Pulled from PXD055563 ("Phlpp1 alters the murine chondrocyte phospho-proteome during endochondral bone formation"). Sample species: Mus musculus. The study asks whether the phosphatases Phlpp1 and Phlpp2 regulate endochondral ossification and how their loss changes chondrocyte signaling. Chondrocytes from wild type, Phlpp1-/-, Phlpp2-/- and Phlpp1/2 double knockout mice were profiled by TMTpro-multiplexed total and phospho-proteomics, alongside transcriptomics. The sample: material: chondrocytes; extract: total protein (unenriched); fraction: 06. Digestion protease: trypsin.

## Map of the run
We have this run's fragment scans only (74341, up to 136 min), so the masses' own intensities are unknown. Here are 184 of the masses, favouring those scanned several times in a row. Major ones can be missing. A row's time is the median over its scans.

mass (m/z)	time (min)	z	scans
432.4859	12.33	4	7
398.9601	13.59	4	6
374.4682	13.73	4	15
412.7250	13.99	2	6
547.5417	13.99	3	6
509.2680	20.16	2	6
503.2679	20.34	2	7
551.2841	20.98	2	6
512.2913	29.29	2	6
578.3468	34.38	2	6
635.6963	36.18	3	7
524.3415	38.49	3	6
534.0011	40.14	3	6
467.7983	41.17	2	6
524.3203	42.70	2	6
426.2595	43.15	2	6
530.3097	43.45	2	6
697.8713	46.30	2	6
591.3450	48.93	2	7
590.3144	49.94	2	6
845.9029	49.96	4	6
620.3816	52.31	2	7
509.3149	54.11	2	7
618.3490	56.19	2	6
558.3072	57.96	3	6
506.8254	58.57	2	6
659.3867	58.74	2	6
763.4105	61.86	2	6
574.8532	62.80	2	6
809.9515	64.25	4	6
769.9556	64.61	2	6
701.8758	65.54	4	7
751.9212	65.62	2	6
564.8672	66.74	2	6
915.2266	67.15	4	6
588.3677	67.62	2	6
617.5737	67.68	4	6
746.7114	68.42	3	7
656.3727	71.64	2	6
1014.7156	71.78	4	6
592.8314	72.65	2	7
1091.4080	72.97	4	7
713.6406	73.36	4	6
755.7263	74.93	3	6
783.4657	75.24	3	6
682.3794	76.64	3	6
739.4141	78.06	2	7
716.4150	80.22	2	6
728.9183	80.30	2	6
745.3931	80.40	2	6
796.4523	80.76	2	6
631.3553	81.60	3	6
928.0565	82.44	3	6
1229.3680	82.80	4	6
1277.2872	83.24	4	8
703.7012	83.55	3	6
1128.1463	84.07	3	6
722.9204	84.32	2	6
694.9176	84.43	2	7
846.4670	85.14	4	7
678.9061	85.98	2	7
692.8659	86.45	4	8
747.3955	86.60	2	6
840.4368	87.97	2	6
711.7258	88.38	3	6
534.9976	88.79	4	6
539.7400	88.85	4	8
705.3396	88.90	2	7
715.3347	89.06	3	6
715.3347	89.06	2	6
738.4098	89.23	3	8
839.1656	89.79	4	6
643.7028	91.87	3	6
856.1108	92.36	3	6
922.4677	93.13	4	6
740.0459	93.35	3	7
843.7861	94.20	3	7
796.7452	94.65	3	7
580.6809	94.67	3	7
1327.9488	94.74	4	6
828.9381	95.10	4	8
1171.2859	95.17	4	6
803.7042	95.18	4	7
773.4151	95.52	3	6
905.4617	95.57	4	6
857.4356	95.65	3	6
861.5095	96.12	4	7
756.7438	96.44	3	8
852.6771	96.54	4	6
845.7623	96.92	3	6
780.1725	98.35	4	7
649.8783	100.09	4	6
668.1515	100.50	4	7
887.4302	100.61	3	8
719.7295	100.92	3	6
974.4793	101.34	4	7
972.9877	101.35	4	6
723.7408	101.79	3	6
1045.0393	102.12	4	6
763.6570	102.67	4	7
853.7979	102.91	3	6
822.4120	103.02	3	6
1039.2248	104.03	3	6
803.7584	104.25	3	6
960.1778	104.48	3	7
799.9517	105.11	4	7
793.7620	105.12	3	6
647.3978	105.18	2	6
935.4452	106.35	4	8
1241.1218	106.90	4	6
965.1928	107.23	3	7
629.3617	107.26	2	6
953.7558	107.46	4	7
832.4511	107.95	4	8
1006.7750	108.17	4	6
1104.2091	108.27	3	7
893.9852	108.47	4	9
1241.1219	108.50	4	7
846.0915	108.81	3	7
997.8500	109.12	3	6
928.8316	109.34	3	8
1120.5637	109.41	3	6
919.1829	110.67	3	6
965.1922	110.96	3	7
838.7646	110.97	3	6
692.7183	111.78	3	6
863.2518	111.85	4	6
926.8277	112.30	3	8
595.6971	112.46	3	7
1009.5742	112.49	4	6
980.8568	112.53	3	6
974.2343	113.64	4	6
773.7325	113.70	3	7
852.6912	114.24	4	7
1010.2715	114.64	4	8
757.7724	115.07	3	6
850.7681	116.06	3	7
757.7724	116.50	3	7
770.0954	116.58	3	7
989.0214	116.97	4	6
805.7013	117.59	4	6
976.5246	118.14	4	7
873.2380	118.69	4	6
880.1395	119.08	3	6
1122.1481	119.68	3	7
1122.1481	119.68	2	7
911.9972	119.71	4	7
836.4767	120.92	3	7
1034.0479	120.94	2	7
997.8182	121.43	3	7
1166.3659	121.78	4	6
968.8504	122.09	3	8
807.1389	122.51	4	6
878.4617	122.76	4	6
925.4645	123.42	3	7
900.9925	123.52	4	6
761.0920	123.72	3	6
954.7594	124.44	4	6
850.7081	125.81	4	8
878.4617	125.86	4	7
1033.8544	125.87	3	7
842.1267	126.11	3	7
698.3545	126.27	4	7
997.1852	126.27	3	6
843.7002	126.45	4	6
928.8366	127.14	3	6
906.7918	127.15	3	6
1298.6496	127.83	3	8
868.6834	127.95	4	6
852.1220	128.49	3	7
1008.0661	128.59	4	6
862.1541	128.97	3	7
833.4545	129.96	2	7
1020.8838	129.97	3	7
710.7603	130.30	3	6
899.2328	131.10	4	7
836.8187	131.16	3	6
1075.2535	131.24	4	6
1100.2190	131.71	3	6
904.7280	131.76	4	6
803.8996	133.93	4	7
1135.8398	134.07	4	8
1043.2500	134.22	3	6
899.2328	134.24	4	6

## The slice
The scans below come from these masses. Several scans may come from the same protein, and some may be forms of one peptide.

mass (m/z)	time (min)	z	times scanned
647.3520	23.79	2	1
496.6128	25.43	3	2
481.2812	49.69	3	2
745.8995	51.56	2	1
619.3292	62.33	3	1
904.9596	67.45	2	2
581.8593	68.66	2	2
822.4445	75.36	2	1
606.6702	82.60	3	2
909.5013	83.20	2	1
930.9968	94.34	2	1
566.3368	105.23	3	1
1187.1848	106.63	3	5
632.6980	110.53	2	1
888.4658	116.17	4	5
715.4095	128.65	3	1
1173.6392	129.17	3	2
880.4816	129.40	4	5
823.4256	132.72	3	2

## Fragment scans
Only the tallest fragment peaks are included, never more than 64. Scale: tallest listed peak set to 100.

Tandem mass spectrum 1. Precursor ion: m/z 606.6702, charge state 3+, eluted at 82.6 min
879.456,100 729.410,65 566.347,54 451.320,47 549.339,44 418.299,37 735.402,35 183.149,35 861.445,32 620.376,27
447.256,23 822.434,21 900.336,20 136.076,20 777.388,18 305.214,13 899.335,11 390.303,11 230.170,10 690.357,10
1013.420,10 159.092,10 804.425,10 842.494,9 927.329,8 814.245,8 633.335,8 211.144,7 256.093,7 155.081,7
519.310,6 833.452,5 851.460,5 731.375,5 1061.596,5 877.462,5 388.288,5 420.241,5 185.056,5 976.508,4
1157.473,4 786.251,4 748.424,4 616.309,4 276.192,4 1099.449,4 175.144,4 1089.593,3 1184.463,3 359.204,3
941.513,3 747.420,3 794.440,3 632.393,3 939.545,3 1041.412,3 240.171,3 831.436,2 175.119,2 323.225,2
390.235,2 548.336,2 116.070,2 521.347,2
Annotated peaks:
136.076 → imm Y
155.081 → int GP
183.149 → int PI-CO
211.144 → int PI
305.214 → tag ion
390.303 → a1
418.299 → b1
451.320 → y1
521.347 → a2
548.336 → y2-H2O
549.339 → b2
566.347 → y2
620.376 → b3
729.410 → y3
735.402 → b4
794.440 → a5
804.425 → b5-H2O
822.434 → b5
842.494 → y4
851.460 → a6
861.445 → b6-H2O
879.456 → b6
939.545 → y5
976.508 → b7
1061.596 → a8
1089.593 → b8
Candidates, best first:
#1 (+304.21)-IMADSGPIYDK(+304.21) (0.99)

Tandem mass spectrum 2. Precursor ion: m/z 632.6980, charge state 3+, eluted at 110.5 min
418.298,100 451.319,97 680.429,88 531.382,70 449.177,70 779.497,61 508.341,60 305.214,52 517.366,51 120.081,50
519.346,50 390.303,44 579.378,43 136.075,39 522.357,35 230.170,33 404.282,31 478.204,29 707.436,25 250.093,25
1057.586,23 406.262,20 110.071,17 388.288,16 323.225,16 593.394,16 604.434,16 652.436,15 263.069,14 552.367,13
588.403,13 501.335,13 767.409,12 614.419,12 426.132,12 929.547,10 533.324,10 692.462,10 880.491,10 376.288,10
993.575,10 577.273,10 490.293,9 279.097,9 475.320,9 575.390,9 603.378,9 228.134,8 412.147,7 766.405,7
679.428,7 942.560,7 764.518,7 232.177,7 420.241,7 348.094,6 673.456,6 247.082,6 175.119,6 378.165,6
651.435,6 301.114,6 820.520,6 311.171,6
Annotated peaks:
136.075 → imm Y
305.214 → tag ion
376.288 → a1
378.165 → int VYD
404.282 → b1
426.132 → int YDM(+15.99)
451.319 → y1
508.341 → y2
517.366 → b2
579.378 → y3
652.436 → a3
680.429 → b3
692.462 → y4
779.497 → b4
942.560 → b5
1057.586 → b6
Candidates, best first:
#1 (+304.21)-VLYVYDM(+15.99)LAGK(+304.21) (0.99)

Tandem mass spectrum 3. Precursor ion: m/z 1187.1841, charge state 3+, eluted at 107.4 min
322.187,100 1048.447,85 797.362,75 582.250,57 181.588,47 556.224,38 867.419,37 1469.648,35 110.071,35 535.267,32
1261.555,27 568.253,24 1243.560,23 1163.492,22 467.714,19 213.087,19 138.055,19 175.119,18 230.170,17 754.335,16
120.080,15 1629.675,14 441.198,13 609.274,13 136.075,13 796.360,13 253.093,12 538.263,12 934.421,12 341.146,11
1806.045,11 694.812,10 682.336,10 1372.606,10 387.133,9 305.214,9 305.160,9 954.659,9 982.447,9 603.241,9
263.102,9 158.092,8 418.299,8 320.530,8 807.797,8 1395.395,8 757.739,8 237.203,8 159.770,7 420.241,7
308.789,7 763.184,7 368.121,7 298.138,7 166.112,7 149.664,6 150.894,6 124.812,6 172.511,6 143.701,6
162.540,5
Annotated peaks:
110.071 → imm H
120.080 → imm F
158.092 → y1-NH3
175.119 → y1
213.087 → int PD
253.093 → int DH
263.102 → int DF
305.160 → y2-NH3
305.214 → tag ion
322.187 → y2
341.146 → int PEN
368.121 → int DHD
387.133 → int C(+57.02)PE
420.241 → b1
441.198 → int PDID
467.714 → b5 2+
535.267 → b2
538.263 → y4
556.224 → int PDIDD
582.250 → b7 2+
603.241 → int PENFD
682.336 → b3
754.335 → y6
797.362 → b4
867.419 → y7
934.421 → b5
982.447 → y8
1163.492 → b7
1243.560 → y10
1372.606 → y11
1469.648 → y12
1629.675 → y13
Candidates, best first:
#1 (+304.21)-DDFDHDNVPDIDDIC(+57.02)PENFDISETDFR (0.99)

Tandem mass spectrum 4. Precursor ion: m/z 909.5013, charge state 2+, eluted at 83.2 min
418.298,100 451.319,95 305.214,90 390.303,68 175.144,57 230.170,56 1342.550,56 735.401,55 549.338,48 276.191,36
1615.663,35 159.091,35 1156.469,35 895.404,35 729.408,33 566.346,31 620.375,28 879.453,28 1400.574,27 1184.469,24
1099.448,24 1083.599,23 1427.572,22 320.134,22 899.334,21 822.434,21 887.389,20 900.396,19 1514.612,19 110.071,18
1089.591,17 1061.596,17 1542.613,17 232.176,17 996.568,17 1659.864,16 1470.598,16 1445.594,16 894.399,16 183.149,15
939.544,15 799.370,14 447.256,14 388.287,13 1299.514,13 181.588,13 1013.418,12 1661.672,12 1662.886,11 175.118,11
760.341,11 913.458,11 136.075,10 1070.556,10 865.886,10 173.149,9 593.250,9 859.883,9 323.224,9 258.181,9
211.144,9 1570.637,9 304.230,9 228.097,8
Same neutral mass as scan 1, in a different charge state. Recurring here: that scan's b4, b5, b6, b8, y1, y2, y3 and y5.
Annotated peaks:
136.075 → imm Y
305.214 → tag ion
390.303 → a1
418.298 → b1
451.319 → y1
549.338 → b2
566.346 → y2
620.375 → b3
729.408 → y3
735.401 → b4
822.434 → b5
879.453 → b6
939.544 → y5
996.568 → y6
1061.596 → a8
1083.599 → y7
1089.591 → b8
Candidates, best first:
#1 (+304.21)-IMADSGPIYDK(+304.21) (0.99)

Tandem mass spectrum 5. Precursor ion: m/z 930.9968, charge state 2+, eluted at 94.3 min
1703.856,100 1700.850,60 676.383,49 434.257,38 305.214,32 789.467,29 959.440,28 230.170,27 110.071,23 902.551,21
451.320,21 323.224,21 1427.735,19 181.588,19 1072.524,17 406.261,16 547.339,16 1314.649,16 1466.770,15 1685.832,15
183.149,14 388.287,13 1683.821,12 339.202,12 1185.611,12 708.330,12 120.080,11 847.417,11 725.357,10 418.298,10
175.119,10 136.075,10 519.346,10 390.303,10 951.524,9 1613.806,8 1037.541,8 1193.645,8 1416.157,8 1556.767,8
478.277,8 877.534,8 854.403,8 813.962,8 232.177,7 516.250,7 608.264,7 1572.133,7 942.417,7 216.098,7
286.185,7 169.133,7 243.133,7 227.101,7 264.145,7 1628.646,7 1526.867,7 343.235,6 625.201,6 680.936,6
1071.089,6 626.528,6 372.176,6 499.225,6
Annotated peaks:
305.214 → tag ion
339.202 → int PLQ
406.261 → a1
434.257 → b1
519.346 → a2
547.339 → b2
676.383 → b3
725.357 → int PLQRDD
789.467 → b4
902.551 → b5
942.417 → y8-NH3
959.440 → y8
1072.524 → y9
1185.611 → y10
1314.649 → y11
1427.735 → y12
Candidates, best first:
#1 (+304.21)-EIEIIPLQRDDES (0.99)

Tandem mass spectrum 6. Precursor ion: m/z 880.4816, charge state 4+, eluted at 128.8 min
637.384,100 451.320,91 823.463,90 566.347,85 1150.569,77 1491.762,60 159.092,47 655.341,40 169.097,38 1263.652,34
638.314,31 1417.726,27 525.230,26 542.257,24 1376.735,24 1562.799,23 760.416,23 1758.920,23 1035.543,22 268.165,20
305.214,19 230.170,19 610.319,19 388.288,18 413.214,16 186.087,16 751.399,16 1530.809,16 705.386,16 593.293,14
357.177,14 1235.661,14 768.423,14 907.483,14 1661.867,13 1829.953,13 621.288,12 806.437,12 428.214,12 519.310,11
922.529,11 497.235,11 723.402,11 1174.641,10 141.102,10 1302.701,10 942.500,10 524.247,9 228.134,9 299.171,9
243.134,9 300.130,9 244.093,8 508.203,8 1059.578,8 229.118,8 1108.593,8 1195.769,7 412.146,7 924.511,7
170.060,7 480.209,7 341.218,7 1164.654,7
Annotated peaks:
141.102 → int PA-CO
159.092 → imm W
169.097 → int PA
186.087 → int NA
228.134 → int NL
229.118 → int DL
243.134 → b2
244.093 → int EN
268.165 → int PAV
299.171 → int ANL
300.130 → int NAN
305.214 → tag ion
341.218 → int NLI
357.177 → b3
413.214 → int NANL
428.214 → b4
451.320 → y1
524.247 → b5-H2O
525.230 → b5-NH3
542.257 → b5
566.347 → y2
637.384 → y3
638.314 → b6-NH3
655.341 → b6
751.399 → b7-NH3
760.416 → int PDDK(+304.21)
768.423 → b7
806.437 → y4-NH3
823.463 → y4
907.483 → int PDDK(+304.21)F
922.529 → y5
1035.543 → int PDDK(+304.21)FQ
1108.593 → y7
Candidates, best first:
#1 IENANLIPAVPDDK(+304.21)FQDLLDAVWADK(+304.21) (0.99)

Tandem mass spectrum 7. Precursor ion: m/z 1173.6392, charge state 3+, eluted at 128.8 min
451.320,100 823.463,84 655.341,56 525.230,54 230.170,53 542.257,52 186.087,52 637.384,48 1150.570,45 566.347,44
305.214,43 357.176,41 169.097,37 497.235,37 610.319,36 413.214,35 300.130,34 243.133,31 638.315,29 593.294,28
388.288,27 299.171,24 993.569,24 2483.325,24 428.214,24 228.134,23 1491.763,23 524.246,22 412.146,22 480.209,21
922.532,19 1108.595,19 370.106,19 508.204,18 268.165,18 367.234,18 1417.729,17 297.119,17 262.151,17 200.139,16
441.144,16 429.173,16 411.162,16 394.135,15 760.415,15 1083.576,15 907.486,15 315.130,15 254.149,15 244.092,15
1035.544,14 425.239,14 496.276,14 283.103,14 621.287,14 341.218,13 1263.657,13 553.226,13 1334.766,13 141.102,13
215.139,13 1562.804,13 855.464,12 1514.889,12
Same neutral mass as scan 6, at another charge and at about the same time. Recurring here: that scan's b5, b6, y1, y2, y3, y4, y5 and y7.
Annotated peaks:
141.102 → int PA-CO
169.097 → int PA
186.087 → int NA
200.139 → int NL-CO
215.139 → a2
228.134 → int NL
243.133 → b2
244.092 → int EN
268.165 → int PAV
297.119 → int ENA-H2O
299.171 → int ANL
300.130 → int NAN
305.214 → tag ion
315.130 → int ENA
341.218 → int NLI
357.176 → b3
413.214 → int NANL
428.214 → b4
429.173 → int ENAN
451.320 → y1
524.246 → b5-H2O
525.230 → b5-NH3
542.257 → b5
566.347 → y2
637.384 → y3
638.315 → b6-NH3
655.341 → b6
760.415 → int PDDK(+304.21)
823.463 → y4
907.486 → int PDDK(+304.21)F
922.532 → y5
993.569 → y6
1035.544 → int PDDK(+304.21)FQ
1108.595 → y7
1334.766 → y9
Candidates, best first:
#1 IENANLIPAVPDDK(+304.21)FQDLLDAVWADK(+304.21) (0.99)

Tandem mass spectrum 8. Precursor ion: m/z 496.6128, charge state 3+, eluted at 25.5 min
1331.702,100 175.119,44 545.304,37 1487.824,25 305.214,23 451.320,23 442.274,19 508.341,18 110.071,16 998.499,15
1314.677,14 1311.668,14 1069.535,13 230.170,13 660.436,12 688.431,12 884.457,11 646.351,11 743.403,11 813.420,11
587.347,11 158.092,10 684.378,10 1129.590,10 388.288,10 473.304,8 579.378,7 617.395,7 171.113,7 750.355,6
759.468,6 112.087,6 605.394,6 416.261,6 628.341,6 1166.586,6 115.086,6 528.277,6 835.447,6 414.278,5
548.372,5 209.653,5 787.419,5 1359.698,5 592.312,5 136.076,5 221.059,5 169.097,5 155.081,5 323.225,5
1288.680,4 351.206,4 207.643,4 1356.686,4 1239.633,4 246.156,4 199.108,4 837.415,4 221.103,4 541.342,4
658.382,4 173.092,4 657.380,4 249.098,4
Annotated peaks:
112.087 → imm R-NH3
158.092 → y1-NH3
175.119 → y1
246.156 → y2
305.214 → tag ion
351.206 → y6 2+
473.304 → b2
528.277 → y5-NH3
545.304 → y5
587.347 → b3
658.382 → b4
684.378 → y6-NH3
787.419 → b5
813.420 → y7-NH3
884.457 → y8-NH3
998.499 → y9-NH3
1069.535 → y10-NH3
1487.824 → prec
Candidates, best first:
#1 (+304.21)-PANAERPTTAR (0.99)

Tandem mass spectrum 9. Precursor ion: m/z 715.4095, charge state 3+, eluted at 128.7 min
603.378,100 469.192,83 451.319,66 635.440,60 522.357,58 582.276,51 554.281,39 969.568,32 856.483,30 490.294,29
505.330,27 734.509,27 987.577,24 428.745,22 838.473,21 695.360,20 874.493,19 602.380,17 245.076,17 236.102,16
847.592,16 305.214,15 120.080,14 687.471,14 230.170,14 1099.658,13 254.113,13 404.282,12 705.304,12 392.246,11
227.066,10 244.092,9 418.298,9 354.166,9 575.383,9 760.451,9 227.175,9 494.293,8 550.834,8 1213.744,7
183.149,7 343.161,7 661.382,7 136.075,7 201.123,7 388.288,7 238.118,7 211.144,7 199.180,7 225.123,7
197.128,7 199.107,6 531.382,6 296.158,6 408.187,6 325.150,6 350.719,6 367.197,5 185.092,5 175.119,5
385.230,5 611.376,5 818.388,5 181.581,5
Annotated peaks:
244.092 → y2-H2O
245.076 → y2-NH3
305.214 → tag ion
343.161 → int PTGS
490.294 → b2
575.383 → a3
603.378 → b3
611.376 → int PSSLLL
705.304 → y7
818.388 → y8
856.483 → b6-H2O
874.493 → b6
969.568 → b7-H2O
987.577 → b7
1213.744 → b9
Candidates, best first:
#1 (+304.21)-GQIPSSLLLLLPTGSTEN (0.90)

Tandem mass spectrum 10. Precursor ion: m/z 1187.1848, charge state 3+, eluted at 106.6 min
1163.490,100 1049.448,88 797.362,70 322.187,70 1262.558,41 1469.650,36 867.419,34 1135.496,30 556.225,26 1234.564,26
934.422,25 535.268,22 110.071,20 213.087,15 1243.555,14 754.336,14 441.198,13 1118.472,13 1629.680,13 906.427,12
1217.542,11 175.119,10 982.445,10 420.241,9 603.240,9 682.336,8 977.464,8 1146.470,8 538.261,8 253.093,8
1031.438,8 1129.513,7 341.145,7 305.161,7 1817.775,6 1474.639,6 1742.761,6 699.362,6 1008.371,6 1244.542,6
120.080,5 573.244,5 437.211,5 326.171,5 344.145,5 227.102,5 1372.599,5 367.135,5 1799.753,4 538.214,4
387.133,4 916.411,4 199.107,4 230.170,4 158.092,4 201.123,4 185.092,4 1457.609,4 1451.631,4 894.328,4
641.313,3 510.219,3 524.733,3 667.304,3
The same precursor as scan 3. Recurring here: scan 3's y4, y6, y7, y8, y10, y11, y12 and y13.
Annotated peaks:
110.071 → imm H
120.080 → imm F
158.092 → y1-NH3
175.119 → y1
185.092 → int PD-CO
199.107 → int PE-CO
201.123 → int IS
213.087 → int PD
227.102 → int PE
253.093 → int DH
305.161 → y2-NH3
322.187 → y2
326.171 → int PDI
341.145 → int PEN
344.145 → int DID
367.135 → int HDN
387.133 → int C(+57.02)PE
420.241 → b1
437.211 → y3
441.198 → int PDID
535.268 → b2
538.261 → y4
556.225 → int PDIDD
573.244 → b7-H2O 2+
603.240 → int PENFD
667.304 → y5
682.336 → b3
754.336 → y6
797.362 → b4
867.419 → y7
906.427 → a5
916.411 → b5-H2O
934.422 → b5
982.445 → y8
1031.438 → b6-H2O
1049.448 → b6
1129.513 → y9
1135.496 → a7
1146.470 → b7-NH3
1163.490 → b7
1234.564 → a8
1243.555 → y10
1244.542 → b8-H2O
1262.558 → b8
1372.599 → y11
1451.631 → y12-H2O
1457.609 → b10-NH3
1469.650 → y12
1474.639 → b10
1629.680 → y13
1742.761 → y14
1799.753 → b13-H2O
1817.775 → b13
Candidates, best first:
#1 (+304.21)-DDFDHDNVPDIDDIC(+57.02)PENFDISETDFR (0.99)

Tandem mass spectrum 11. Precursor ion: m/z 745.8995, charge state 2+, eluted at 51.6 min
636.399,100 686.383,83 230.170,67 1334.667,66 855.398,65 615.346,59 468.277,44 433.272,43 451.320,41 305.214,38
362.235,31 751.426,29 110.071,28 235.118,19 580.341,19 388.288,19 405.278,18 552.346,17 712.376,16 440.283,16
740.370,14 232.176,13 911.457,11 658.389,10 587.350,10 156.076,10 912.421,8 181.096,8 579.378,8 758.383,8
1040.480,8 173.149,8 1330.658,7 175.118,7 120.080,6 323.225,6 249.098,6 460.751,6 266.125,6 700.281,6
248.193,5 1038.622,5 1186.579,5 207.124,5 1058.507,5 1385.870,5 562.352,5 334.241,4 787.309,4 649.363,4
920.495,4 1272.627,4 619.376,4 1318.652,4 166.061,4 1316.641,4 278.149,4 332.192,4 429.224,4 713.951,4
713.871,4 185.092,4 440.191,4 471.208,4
Annotated peaks:
120.080 → imm F
305.214 → tag ion
334.241 → a1
362.235 → b1
405.278 → a2
433.272 → b2
451.320 → y1
552.346 → a3
562.352 → y2-NH3
579.378 → y2
580.341 → b3
619.376 → y3-NH3
636.399 → y3
712.376 → a4
740.370 → b4
751.426 → y4
855.398 → b5
911.457 → y5
912.421 → b6
1040.480 → b7
Candidates, best first:
#1 (+304.21)-GAFC(+57.02)N(+0.98)GQK(+304.21) (0.99)

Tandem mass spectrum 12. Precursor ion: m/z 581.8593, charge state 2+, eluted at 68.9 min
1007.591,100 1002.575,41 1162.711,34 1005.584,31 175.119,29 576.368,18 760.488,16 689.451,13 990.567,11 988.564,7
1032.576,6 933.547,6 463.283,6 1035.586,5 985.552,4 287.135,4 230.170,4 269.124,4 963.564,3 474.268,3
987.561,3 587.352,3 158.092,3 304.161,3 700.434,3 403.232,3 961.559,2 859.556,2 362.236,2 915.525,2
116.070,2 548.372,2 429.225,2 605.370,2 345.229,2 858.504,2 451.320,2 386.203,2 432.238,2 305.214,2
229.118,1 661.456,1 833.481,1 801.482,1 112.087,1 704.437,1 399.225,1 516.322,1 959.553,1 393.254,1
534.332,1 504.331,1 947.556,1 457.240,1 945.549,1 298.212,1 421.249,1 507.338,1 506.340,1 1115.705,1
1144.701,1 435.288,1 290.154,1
Annotated peaks:
112.087 → imm R-NH3
158.092 → y1-NH3
175.119 → y1
287.135 → y2-NH3
298.212 → int LLA
304.161 → y2
305.214 → tag ion
362.236 → b1
386.203 → y3-NH3
403.232 → y3
435.288 → a2
457.240 → y4-NH3
463.283 → b2
474.268 → y4
548.372 → a3
576.368 → b3
587.352 → y5
661.456 → a4
689.451 → b4
700.434 → y6
760.488 → b5
801.482 → y7
859.556 → b6
1162.711 → prec
Candidates, best first:
#1 (+304.21)-GTLLAVER (0.99)

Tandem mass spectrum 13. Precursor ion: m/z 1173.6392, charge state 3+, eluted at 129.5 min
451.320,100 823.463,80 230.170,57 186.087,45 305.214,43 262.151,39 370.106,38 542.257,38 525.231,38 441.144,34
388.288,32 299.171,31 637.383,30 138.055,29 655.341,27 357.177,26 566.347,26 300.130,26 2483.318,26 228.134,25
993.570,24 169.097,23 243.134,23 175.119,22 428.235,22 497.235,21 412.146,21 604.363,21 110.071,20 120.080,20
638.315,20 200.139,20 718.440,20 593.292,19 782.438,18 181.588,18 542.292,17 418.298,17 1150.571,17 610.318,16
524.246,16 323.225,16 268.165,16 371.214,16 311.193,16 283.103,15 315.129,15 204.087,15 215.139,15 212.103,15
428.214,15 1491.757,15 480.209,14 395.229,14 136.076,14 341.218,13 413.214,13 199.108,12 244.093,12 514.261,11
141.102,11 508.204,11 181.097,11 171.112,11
Same precursor as scan 7. Recurring here: that scan's b4, b5, b6, y1, y2, y3, y4 and y6.
Annotated peaks:
120.080 → imm F
215.139 → a2
243.134 → b2
268.165 → int PAV
299.171 → int ANL
300.130 → int NAN
305.214 → tag ion
315.129 → int ENA
341.218 → int NLI
357.177 → b3
413.214 → int NANL
428.214 → b4
451.320 → y1
514.261 → a5
524.246 → b5-H2O
525.231 → b5-NH3
542.257 → b5
566.347 → y2
637.383 → y3
638.315 → b6-NH3
655.341 → b6
823.463 → y4
993.570 → y6
Candidates, best first:
#1 IENANLIPAVPDDK(+304.21)FQDLLDAVWADK(+304.21) (0.90)

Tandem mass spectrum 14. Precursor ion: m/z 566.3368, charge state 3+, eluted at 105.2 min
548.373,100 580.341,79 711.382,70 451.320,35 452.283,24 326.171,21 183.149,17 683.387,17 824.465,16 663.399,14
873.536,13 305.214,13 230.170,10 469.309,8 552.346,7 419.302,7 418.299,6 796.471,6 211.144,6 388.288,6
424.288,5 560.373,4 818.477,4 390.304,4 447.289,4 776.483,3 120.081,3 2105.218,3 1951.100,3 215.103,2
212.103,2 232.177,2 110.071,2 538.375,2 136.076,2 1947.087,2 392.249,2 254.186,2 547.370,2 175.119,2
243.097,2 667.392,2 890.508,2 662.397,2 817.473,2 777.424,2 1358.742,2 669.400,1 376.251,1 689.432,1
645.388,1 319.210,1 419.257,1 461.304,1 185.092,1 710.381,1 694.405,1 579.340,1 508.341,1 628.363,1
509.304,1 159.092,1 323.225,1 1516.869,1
Annotated peaks:
120.081 → imm F
183.149 → int IP-CO
211.144 → int IP
305.214 → tag ion
326.171 → int PLD
424.288 → a1
451.320 → y1
452.283 → b1
548.373 → y2
552.346 → a2
580.341 → b2
645.388 → y3-H2O
663.399 → y3
683.387 → a3
711.382 → b3
776.483 → y4
796.471 → a4
824.465 → b4
873.536 → y5
Candidates, best first:
#1 (+304.21)-FQMIPLDPK(+304.21) (0.99)

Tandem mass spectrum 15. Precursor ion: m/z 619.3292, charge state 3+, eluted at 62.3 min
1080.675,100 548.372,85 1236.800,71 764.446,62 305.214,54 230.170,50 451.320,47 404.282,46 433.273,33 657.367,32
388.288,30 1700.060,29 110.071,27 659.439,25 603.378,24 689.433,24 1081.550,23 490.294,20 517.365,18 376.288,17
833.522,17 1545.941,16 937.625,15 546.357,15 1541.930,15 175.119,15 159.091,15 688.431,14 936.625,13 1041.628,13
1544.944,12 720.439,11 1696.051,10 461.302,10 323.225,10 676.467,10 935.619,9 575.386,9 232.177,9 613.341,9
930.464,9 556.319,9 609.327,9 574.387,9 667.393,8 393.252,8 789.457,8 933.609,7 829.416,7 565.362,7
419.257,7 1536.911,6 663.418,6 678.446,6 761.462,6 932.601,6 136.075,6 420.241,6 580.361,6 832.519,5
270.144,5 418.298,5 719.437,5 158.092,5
Annotated peaks:
110.071 → imm H
158.092 → y1-NH3
159.091 → imm W
175.119 → y1
305.214 → tag ion
419.257 → b1
490.294 → b2
556.319 → y5
575.386 → a3
603.378 → b3
657.367 → y6
761.462 → a4
789.457 → b4
829.416 → y8
930.464 → y9
Candidates, best first:
#1 (+304.21)-NALWHTGN(+0.98)TPGQVR (0.95)

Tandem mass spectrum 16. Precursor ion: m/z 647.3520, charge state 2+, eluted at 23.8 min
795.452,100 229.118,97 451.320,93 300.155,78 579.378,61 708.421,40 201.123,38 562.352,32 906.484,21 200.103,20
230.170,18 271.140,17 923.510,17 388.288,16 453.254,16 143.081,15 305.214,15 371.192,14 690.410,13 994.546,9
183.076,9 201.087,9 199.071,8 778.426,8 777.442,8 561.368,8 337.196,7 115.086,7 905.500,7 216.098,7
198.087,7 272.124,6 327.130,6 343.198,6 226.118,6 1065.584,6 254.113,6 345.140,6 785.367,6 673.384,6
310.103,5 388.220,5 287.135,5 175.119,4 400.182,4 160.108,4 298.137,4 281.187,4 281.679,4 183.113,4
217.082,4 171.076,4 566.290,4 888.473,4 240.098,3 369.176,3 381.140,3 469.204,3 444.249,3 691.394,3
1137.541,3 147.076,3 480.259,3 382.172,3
Annotated peaks:
115.086 → int AA-CO
143.081 → int AA
183.076 → int EA-H2O
198.087 → int QS-H2O
199.071 → int SE-H2O
200.103 → int AQ
201.087 → int EA
201.123 → a2
216.098 → int QS
217.082 → int SE
229.118 → b2
254.113 → int EAA-H2O
271.140 → int AAQ
272.124 → int EAA
287.135 → int AQS
300.155 → b3
305.214 → tag ion
327.130 → int QSE-H2O
343.198 → a4
345.140 → int QSE
371.192 → b4
400.182 → int EAAQ
451.320 → y1
453.254 → y5-H2O 2+
561.368 → y2-H2O
562.352 → y2-NH3
579.378 → y2
690.410 → y3-H2O
691.394 → y3-NH3
708.421 → y3
777.442 → y4-H2O
778.426 → y4-NH3
795.452 → y4
905.500 → y5-H2O
906.484 → y5-NH3
923.510 → y5
994.546 → y6
1065.584 → y7
Candidates, best first:
#1 VEAAQSEQK(+304.21) (0.99)

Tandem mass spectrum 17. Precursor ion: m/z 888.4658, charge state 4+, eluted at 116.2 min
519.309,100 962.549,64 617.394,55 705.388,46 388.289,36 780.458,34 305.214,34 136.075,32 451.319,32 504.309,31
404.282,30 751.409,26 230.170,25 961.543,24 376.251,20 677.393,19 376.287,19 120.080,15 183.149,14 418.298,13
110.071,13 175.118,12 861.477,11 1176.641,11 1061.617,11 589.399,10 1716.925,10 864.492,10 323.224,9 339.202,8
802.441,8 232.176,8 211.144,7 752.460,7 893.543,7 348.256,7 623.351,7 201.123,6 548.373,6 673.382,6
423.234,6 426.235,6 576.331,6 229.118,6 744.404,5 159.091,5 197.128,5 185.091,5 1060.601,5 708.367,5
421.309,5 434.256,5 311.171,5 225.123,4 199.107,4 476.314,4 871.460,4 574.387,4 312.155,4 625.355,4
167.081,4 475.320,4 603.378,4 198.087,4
Annotated peaks:
120.080 → imm F
136.075 → imm Y
175.118 → y1
305.214 → tag ion
312.155 → int DVP
339.202 → int PIQ
348.256 → a1
376.251 → b1
423.234 → y3
426.235 → int PIQS
476.314 → a2
504.309 → b2
589.399 → a3
617.394 → b3
623.351 → y5
708.367 → int C(+57.02)DK(+304.21)
751.409 → y6
752.460 → a4
780.458 → b4
864.492 → y7
893.543 → b5
961.543 → y8
Candidates, best first:
#1 (+304.21)-AQLYIDC(+57.02)DK(+304.21)MESAELDVPIQSIFTR (0.99)

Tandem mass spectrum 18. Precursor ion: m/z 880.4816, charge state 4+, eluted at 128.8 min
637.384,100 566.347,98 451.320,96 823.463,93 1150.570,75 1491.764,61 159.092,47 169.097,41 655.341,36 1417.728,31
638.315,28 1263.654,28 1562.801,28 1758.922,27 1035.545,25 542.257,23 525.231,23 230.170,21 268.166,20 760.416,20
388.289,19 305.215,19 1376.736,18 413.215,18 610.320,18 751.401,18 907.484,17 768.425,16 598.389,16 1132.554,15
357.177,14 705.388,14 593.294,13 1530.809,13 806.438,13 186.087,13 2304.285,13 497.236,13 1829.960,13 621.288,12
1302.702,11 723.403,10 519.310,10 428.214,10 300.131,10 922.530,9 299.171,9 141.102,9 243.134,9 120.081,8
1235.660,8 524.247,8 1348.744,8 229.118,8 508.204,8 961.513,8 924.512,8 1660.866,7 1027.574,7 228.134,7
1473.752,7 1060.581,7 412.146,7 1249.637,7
The same precursor as scan 6 and at about the same time. Shared peaks include that scan's b5, b6, b7, y1, y2, y3, y4 and y5.
Annotated peaks:
120.081 → imm F
141.102 → int PA-CO
159.092 → imm W
169.097 → int PA
186.087 → int NA
228.134 → int NL
229.118 → int DL
243.134 → b2
268.166 → int PAV
299.171 → int ANL
300.131 → int NAN
305.215 → tag ion
357.177 → b3
413.215 → int NANL
428.214 → b4
451.320 → y1
524.247 → b5-H2O
525.231 → b5-NH3
542.257 → b5
566.347 → y2
637.384 → y3
638.315 → b6-NH3
655.341 → b6
751.401 → b7-NH3
760.416 → int PDDK(+304.21)
768.425 → b7
806.438 → y4-NH3
823.463 → y4
907.484 → int PDDK(+304.21)F
922.530 → y5
1035.545 → int PDDK(+304.21)FQ
Candidates, best first:
#1 IENANLIPAVPDDK(+304.21)FQDLLDAVWADK(+304.21) (0.99)

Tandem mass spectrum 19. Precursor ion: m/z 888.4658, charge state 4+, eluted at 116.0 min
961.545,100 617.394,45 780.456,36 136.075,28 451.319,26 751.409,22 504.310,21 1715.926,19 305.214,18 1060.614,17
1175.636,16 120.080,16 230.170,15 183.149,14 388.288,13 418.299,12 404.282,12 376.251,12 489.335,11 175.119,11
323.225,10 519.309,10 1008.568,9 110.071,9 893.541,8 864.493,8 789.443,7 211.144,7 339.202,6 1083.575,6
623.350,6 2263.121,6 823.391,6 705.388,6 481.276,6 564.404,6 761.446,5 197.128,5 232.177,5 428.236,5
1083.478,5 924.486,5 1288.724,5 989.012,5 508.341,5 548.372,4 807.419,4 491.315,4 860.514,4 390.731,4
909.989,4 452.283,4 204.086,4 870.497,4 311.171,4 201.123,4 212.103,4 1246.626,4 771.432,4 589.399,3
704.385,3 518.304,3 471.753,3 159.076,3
Same precursor as scan 17 and at about the same time. The peaks in common include that scan's b3, b4, b5, y1, y5, y6, y7 and y8.
Annotated peaks:
120.080 → imm F
136.075 → imm Y
159.076 → int SA
175.119 → y1
183.149 → int PI-CO
197.128 → int VP
201.123 → int SI
211.144 → int PI
305.214 → tag ion
339.202 → int PIQ
376.251 → b1
481.276 → y8 2+
504.310 → b2
518.304 → y4-H2O
589.399 → a3
617.394 → b3
623.350 → y5
751.409 → y6
780.456 → b4
823.391 → int DC(+57.02)DK(+304.21)
864.493 → y7
893.541 → b5
961.545 → y8
1008.568 → b6
1060.614 → y9
1175.636 → y10
1288.724 → y11
1715.926 → b9
2263.121 → b14
Candidates, best first:
#1 (+304.21)-AQLYIDC(+57.02)DK(+304.21)MESAELDVPIQSIFTR (0.99)

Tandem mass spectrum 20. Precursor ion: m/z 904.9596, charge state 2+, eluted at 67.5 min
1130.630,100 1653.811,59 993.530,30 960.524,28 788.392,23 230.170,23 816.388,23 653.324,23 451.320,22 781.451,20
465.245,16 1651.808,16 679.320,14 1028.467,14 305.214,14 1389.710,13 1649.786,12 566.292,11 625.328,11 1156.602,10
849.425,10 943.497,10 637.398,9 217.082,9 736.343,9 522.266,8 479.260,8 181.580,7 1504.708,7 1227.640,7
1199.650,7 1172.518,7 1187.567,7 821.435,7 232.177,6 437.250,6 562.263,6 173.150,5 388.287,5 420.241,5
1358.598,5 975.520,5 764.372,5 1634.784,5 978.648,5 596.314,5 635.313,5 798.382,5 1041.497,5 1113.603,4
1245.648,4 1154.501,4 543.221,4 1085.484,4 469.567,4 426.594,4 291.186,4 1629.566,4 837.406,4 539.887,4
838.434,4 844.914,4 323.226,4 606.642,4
Annotated peaks:
305.214 → tag ion
437.250 → a1
451.320 → y1
465.245 → b1
543.221 → int PDGSW
566.292 → b2
625.328 → a3
635.313 → b3-H2O
637.398 → y2
653.324 → b3
781.451 → y4
788.392 → a4
798.382 → b4-H2O
816.388 → b4
975.520 → y6-H2O
993.530 → y6
1028.467 → b6
1085.484 → b7
1154.501 → b8-H2O
1156.602 → y7
1172.518 → b8
1358.598 → b9
Candidates, best first:
#1 (+304.21)-C(+57.02)TSYPDGSWK(+304.21) (0.99)

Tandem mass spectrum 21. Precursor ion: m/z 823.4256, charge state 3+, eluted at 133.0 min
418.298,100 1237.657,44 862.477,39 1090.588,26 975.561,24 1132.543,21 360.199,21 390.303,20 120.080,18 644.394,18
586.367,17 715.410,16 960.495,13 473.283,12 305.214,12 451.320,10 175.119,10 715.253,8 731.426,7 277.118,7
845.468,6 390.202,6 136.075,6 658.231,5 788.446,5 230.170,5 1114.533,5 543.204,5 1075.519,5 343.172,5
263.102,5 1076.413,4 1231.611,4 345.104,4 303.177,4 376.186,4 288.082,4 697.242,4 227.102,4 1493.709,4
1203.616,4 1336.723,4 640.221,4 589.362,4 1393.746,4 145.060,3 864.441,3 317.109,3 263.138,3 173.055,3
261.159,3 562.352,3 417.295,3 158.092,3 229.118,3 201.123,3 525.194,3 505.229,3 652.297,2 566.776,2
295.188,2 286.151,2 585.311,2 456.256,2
Annotated peaks:
120.080 → imm F
145.060 → int SG
158.092 → y1-NH3
173.055 → int GD
175.119 → y1
201.123 → int DI-CO
227.102 → int PE
229.118 → int DI
261.159 → int IF
263.102 → int FD
277.118 → int FE
286.151 → y3-NH3
288.082 → int GDN(+0.98)
303.177 → y3
305.214 → tag ion
317.109 → int SGGD
343.172 → y4-NH3
345.104 → int GGDN(+0.98)
360.199 → y4
376.186 → int FDI
390.202 → int IFE
390.303 → a1
418.298 → b1
456.256 → y5-NH3
473.283 → y5
505.229 → int DIFE
543.204 → int PESGGD
586.367 → y6
644.394 → b3
715.410 → y7
731.426 → b4
788.446 → b5
845.468 → b6
862.477 → y8
960.495 → b7
975.561 → y9
1075.519 → b8
1090.588 → y10
1114.533 → b9-H2O
1132.543 → b9
1203.616 → a10
1231.611 → b10
1237.657 → y11
1336.723 → y12
1393.746 → y13
1493.709 → b12
Candidates, best first:
#1 (+304.21)-IPESGGDN(+0.98)GVFDIFELIGGAR (0.99)

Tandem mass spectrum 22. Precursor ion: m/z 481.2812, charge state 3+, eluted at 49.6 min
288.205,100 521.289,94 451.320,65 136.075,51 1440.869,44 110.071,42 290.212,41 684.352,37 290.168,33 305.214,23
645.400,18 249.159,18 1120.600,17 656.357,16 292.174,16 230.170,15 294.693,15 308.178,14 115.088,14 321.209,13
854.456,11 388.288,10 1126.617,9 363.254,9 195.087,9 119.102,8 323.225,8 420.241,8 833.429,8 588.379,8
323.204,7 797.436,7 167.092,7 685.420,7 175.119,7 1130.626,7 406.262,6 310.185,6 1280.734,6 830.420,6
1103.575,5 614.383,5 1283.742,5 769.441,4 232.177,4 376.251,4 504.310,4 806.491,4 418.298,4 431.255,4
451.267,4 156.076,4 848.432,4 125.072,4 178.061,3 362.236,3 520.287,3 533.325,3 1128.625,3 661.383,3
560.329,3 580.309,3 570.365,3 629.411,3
Annotated peaks:
110.071 → imm H
136.075 → imm Y
167.092 → int GH-CO
195.087 → int GH
294.693 → y2 2+
305.214 → tag ion
323.204 → y3 2+
406.262 → b1
451.320 → y1
521.289 → b2
570.365 → y2-H2O
588.379 → y2
645.400 → y3
656.357 → a3
684.352 → b3
769.441 → a4
797.436 → b4
854.456 → b5
Candidates, best first:
#1 (+304.21)-TN(+0.98)YIGHK(+304.21) (0.99)

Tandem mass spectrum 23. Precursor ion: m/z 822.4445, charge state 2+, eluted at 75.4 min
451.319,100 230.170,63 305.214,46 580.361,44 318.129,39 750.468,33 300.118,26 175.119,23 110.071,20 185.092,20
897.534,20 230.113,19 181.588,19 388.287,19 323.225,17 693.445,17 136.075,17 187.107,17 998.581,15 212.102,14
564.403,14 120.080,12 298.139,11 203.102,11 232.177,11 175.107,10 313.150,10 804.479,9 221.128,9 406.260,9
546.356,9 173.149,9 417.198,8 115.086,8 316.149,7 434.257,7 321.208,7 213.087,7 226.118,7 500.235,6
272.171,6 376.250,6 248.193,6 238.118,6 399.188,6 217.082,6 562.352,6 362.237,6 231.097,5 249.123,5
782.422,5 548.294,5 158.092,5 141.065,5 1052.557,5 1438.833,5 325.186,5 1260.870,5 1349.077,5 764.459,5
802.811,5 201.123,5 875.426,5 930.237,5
Annotated peaks:
120.080 → imm F
175.107 → a2
185.092 → b2-H2O
201.123 → int VT
203.102 → b2
212.102 → int TQ-H2O
217.082 → int TD
221.128 → int TF-CO
230.113 → int TQ
249.123 → int TF
298.139 → int TDV-H2O
300.118 → b3-H2O
305.214 → tag ion
316.149 → int TDV
318.129 → b3
399.188 → b4-H2O
417.198 → b4
451.319 → y1
500.235 → b5-H2O
562.352 → y2-H2O
580.361 → y2
693.445 → y3
750.468 → y4
897.534 → y5
998.581 → y6
Candidates, best first:
#1 TTDVTQTFGIEK(+304.21) (0.99)

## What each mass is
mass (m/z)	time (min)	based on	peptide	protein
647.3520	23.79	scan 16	VEAAQSEQK(+304.21)	Ncbp1
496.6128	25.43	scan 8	(+304.21)-PANAERPTTAR	Utp18
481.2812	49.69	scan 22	(+304.21)-TN(+0.98)YIGHK(+304.21)	Thbs1
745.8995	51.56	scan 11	(+304.21)-GAFC(+57.02)N(+0.98)GQK(+304.21)	Impa1
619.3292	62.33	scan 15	(+304.21)-NALWHTGN(+0.98)TPGQVR	Thbs1
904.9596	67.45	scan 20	(+304.21)-C(+57.02)TSYPDGSWK(+304.21)	Thbs1
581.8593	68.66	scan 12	(+304.21)-GTLLAVER	Thbs1
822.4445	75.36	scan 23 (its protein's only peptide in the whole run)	TTDVTQTFGIEK(+304.21)	Hgfac (rests on one peptide)
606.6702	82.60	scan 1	(+304.21)-IMADSGPIYDK(+304.21)	Thbs1
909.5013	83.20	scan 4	(+304.21)-IMADSGPIYDK(+304.21)	Thbs1
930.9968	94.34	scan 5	(+304.21)-EIEIIPLQRDDES	Impa1
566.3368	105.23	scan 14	(+304.21)-FQMIPLDPK(+304.21)	Thbs1
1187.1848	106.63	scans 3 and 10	(+304.21)-DDFDHDNVPDIDDIC(+57.02)PENFDISETDFR	Thbs1
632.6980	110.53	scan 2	(+304.21)-VLYVYDM(+15.99)LAGK(+304.21)	Utp18
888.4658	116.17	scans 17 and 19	(+304.21)-AQLYIDC(+57.02)DK(+304.21)MESAELDVPIQSIFTR	Thbs1
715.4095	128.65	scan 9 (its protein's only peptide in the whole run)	(+304.21)-GQIPSSLLLLLPTGSTEN	Atxn2 (rests on one peptide)
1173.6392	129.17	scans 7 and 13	IENANLIPAVPDDK(+304.21)FQDLLDAVWADK(+304.21)	Thbs1
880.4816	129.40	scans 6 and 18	IENANLIPAVPDDK(+304.21)FQDLLDAVWADK(+304.21)	Thbs1
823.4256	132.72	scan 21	(+304.21)-IPESGGDN(+0.98)GVFDIFELIGGAR	Thbs1

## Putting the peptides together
- Scans 1, 3, 4, 6, 7, 10, 12, 13, 14, 15, 17, 18, 19, 20, 21 and 22: 10 peptides of Thrombospondin-1 (Thbs1, P35441). These scans cover residues 21-41, 61-86, 102-109, 165-189, 256-262, 562-571, 932-958, 960-968, 1078-1091 and 1131-1141 of its 1170 residues.
- Scans 2 and 8: 2 peptides of U3 small nucleolar RNA-associated protein 18 homolog (Utp18, Q5SSI6). These scans cover residues 239-249 and 315-325 of its 552 residues.
- Scans 5 and 11: 2 peptides of Inositol monophosphatase 1 (Impa1, O55023). These scans cover residues 138-145 and 265-277 of its 277 residues.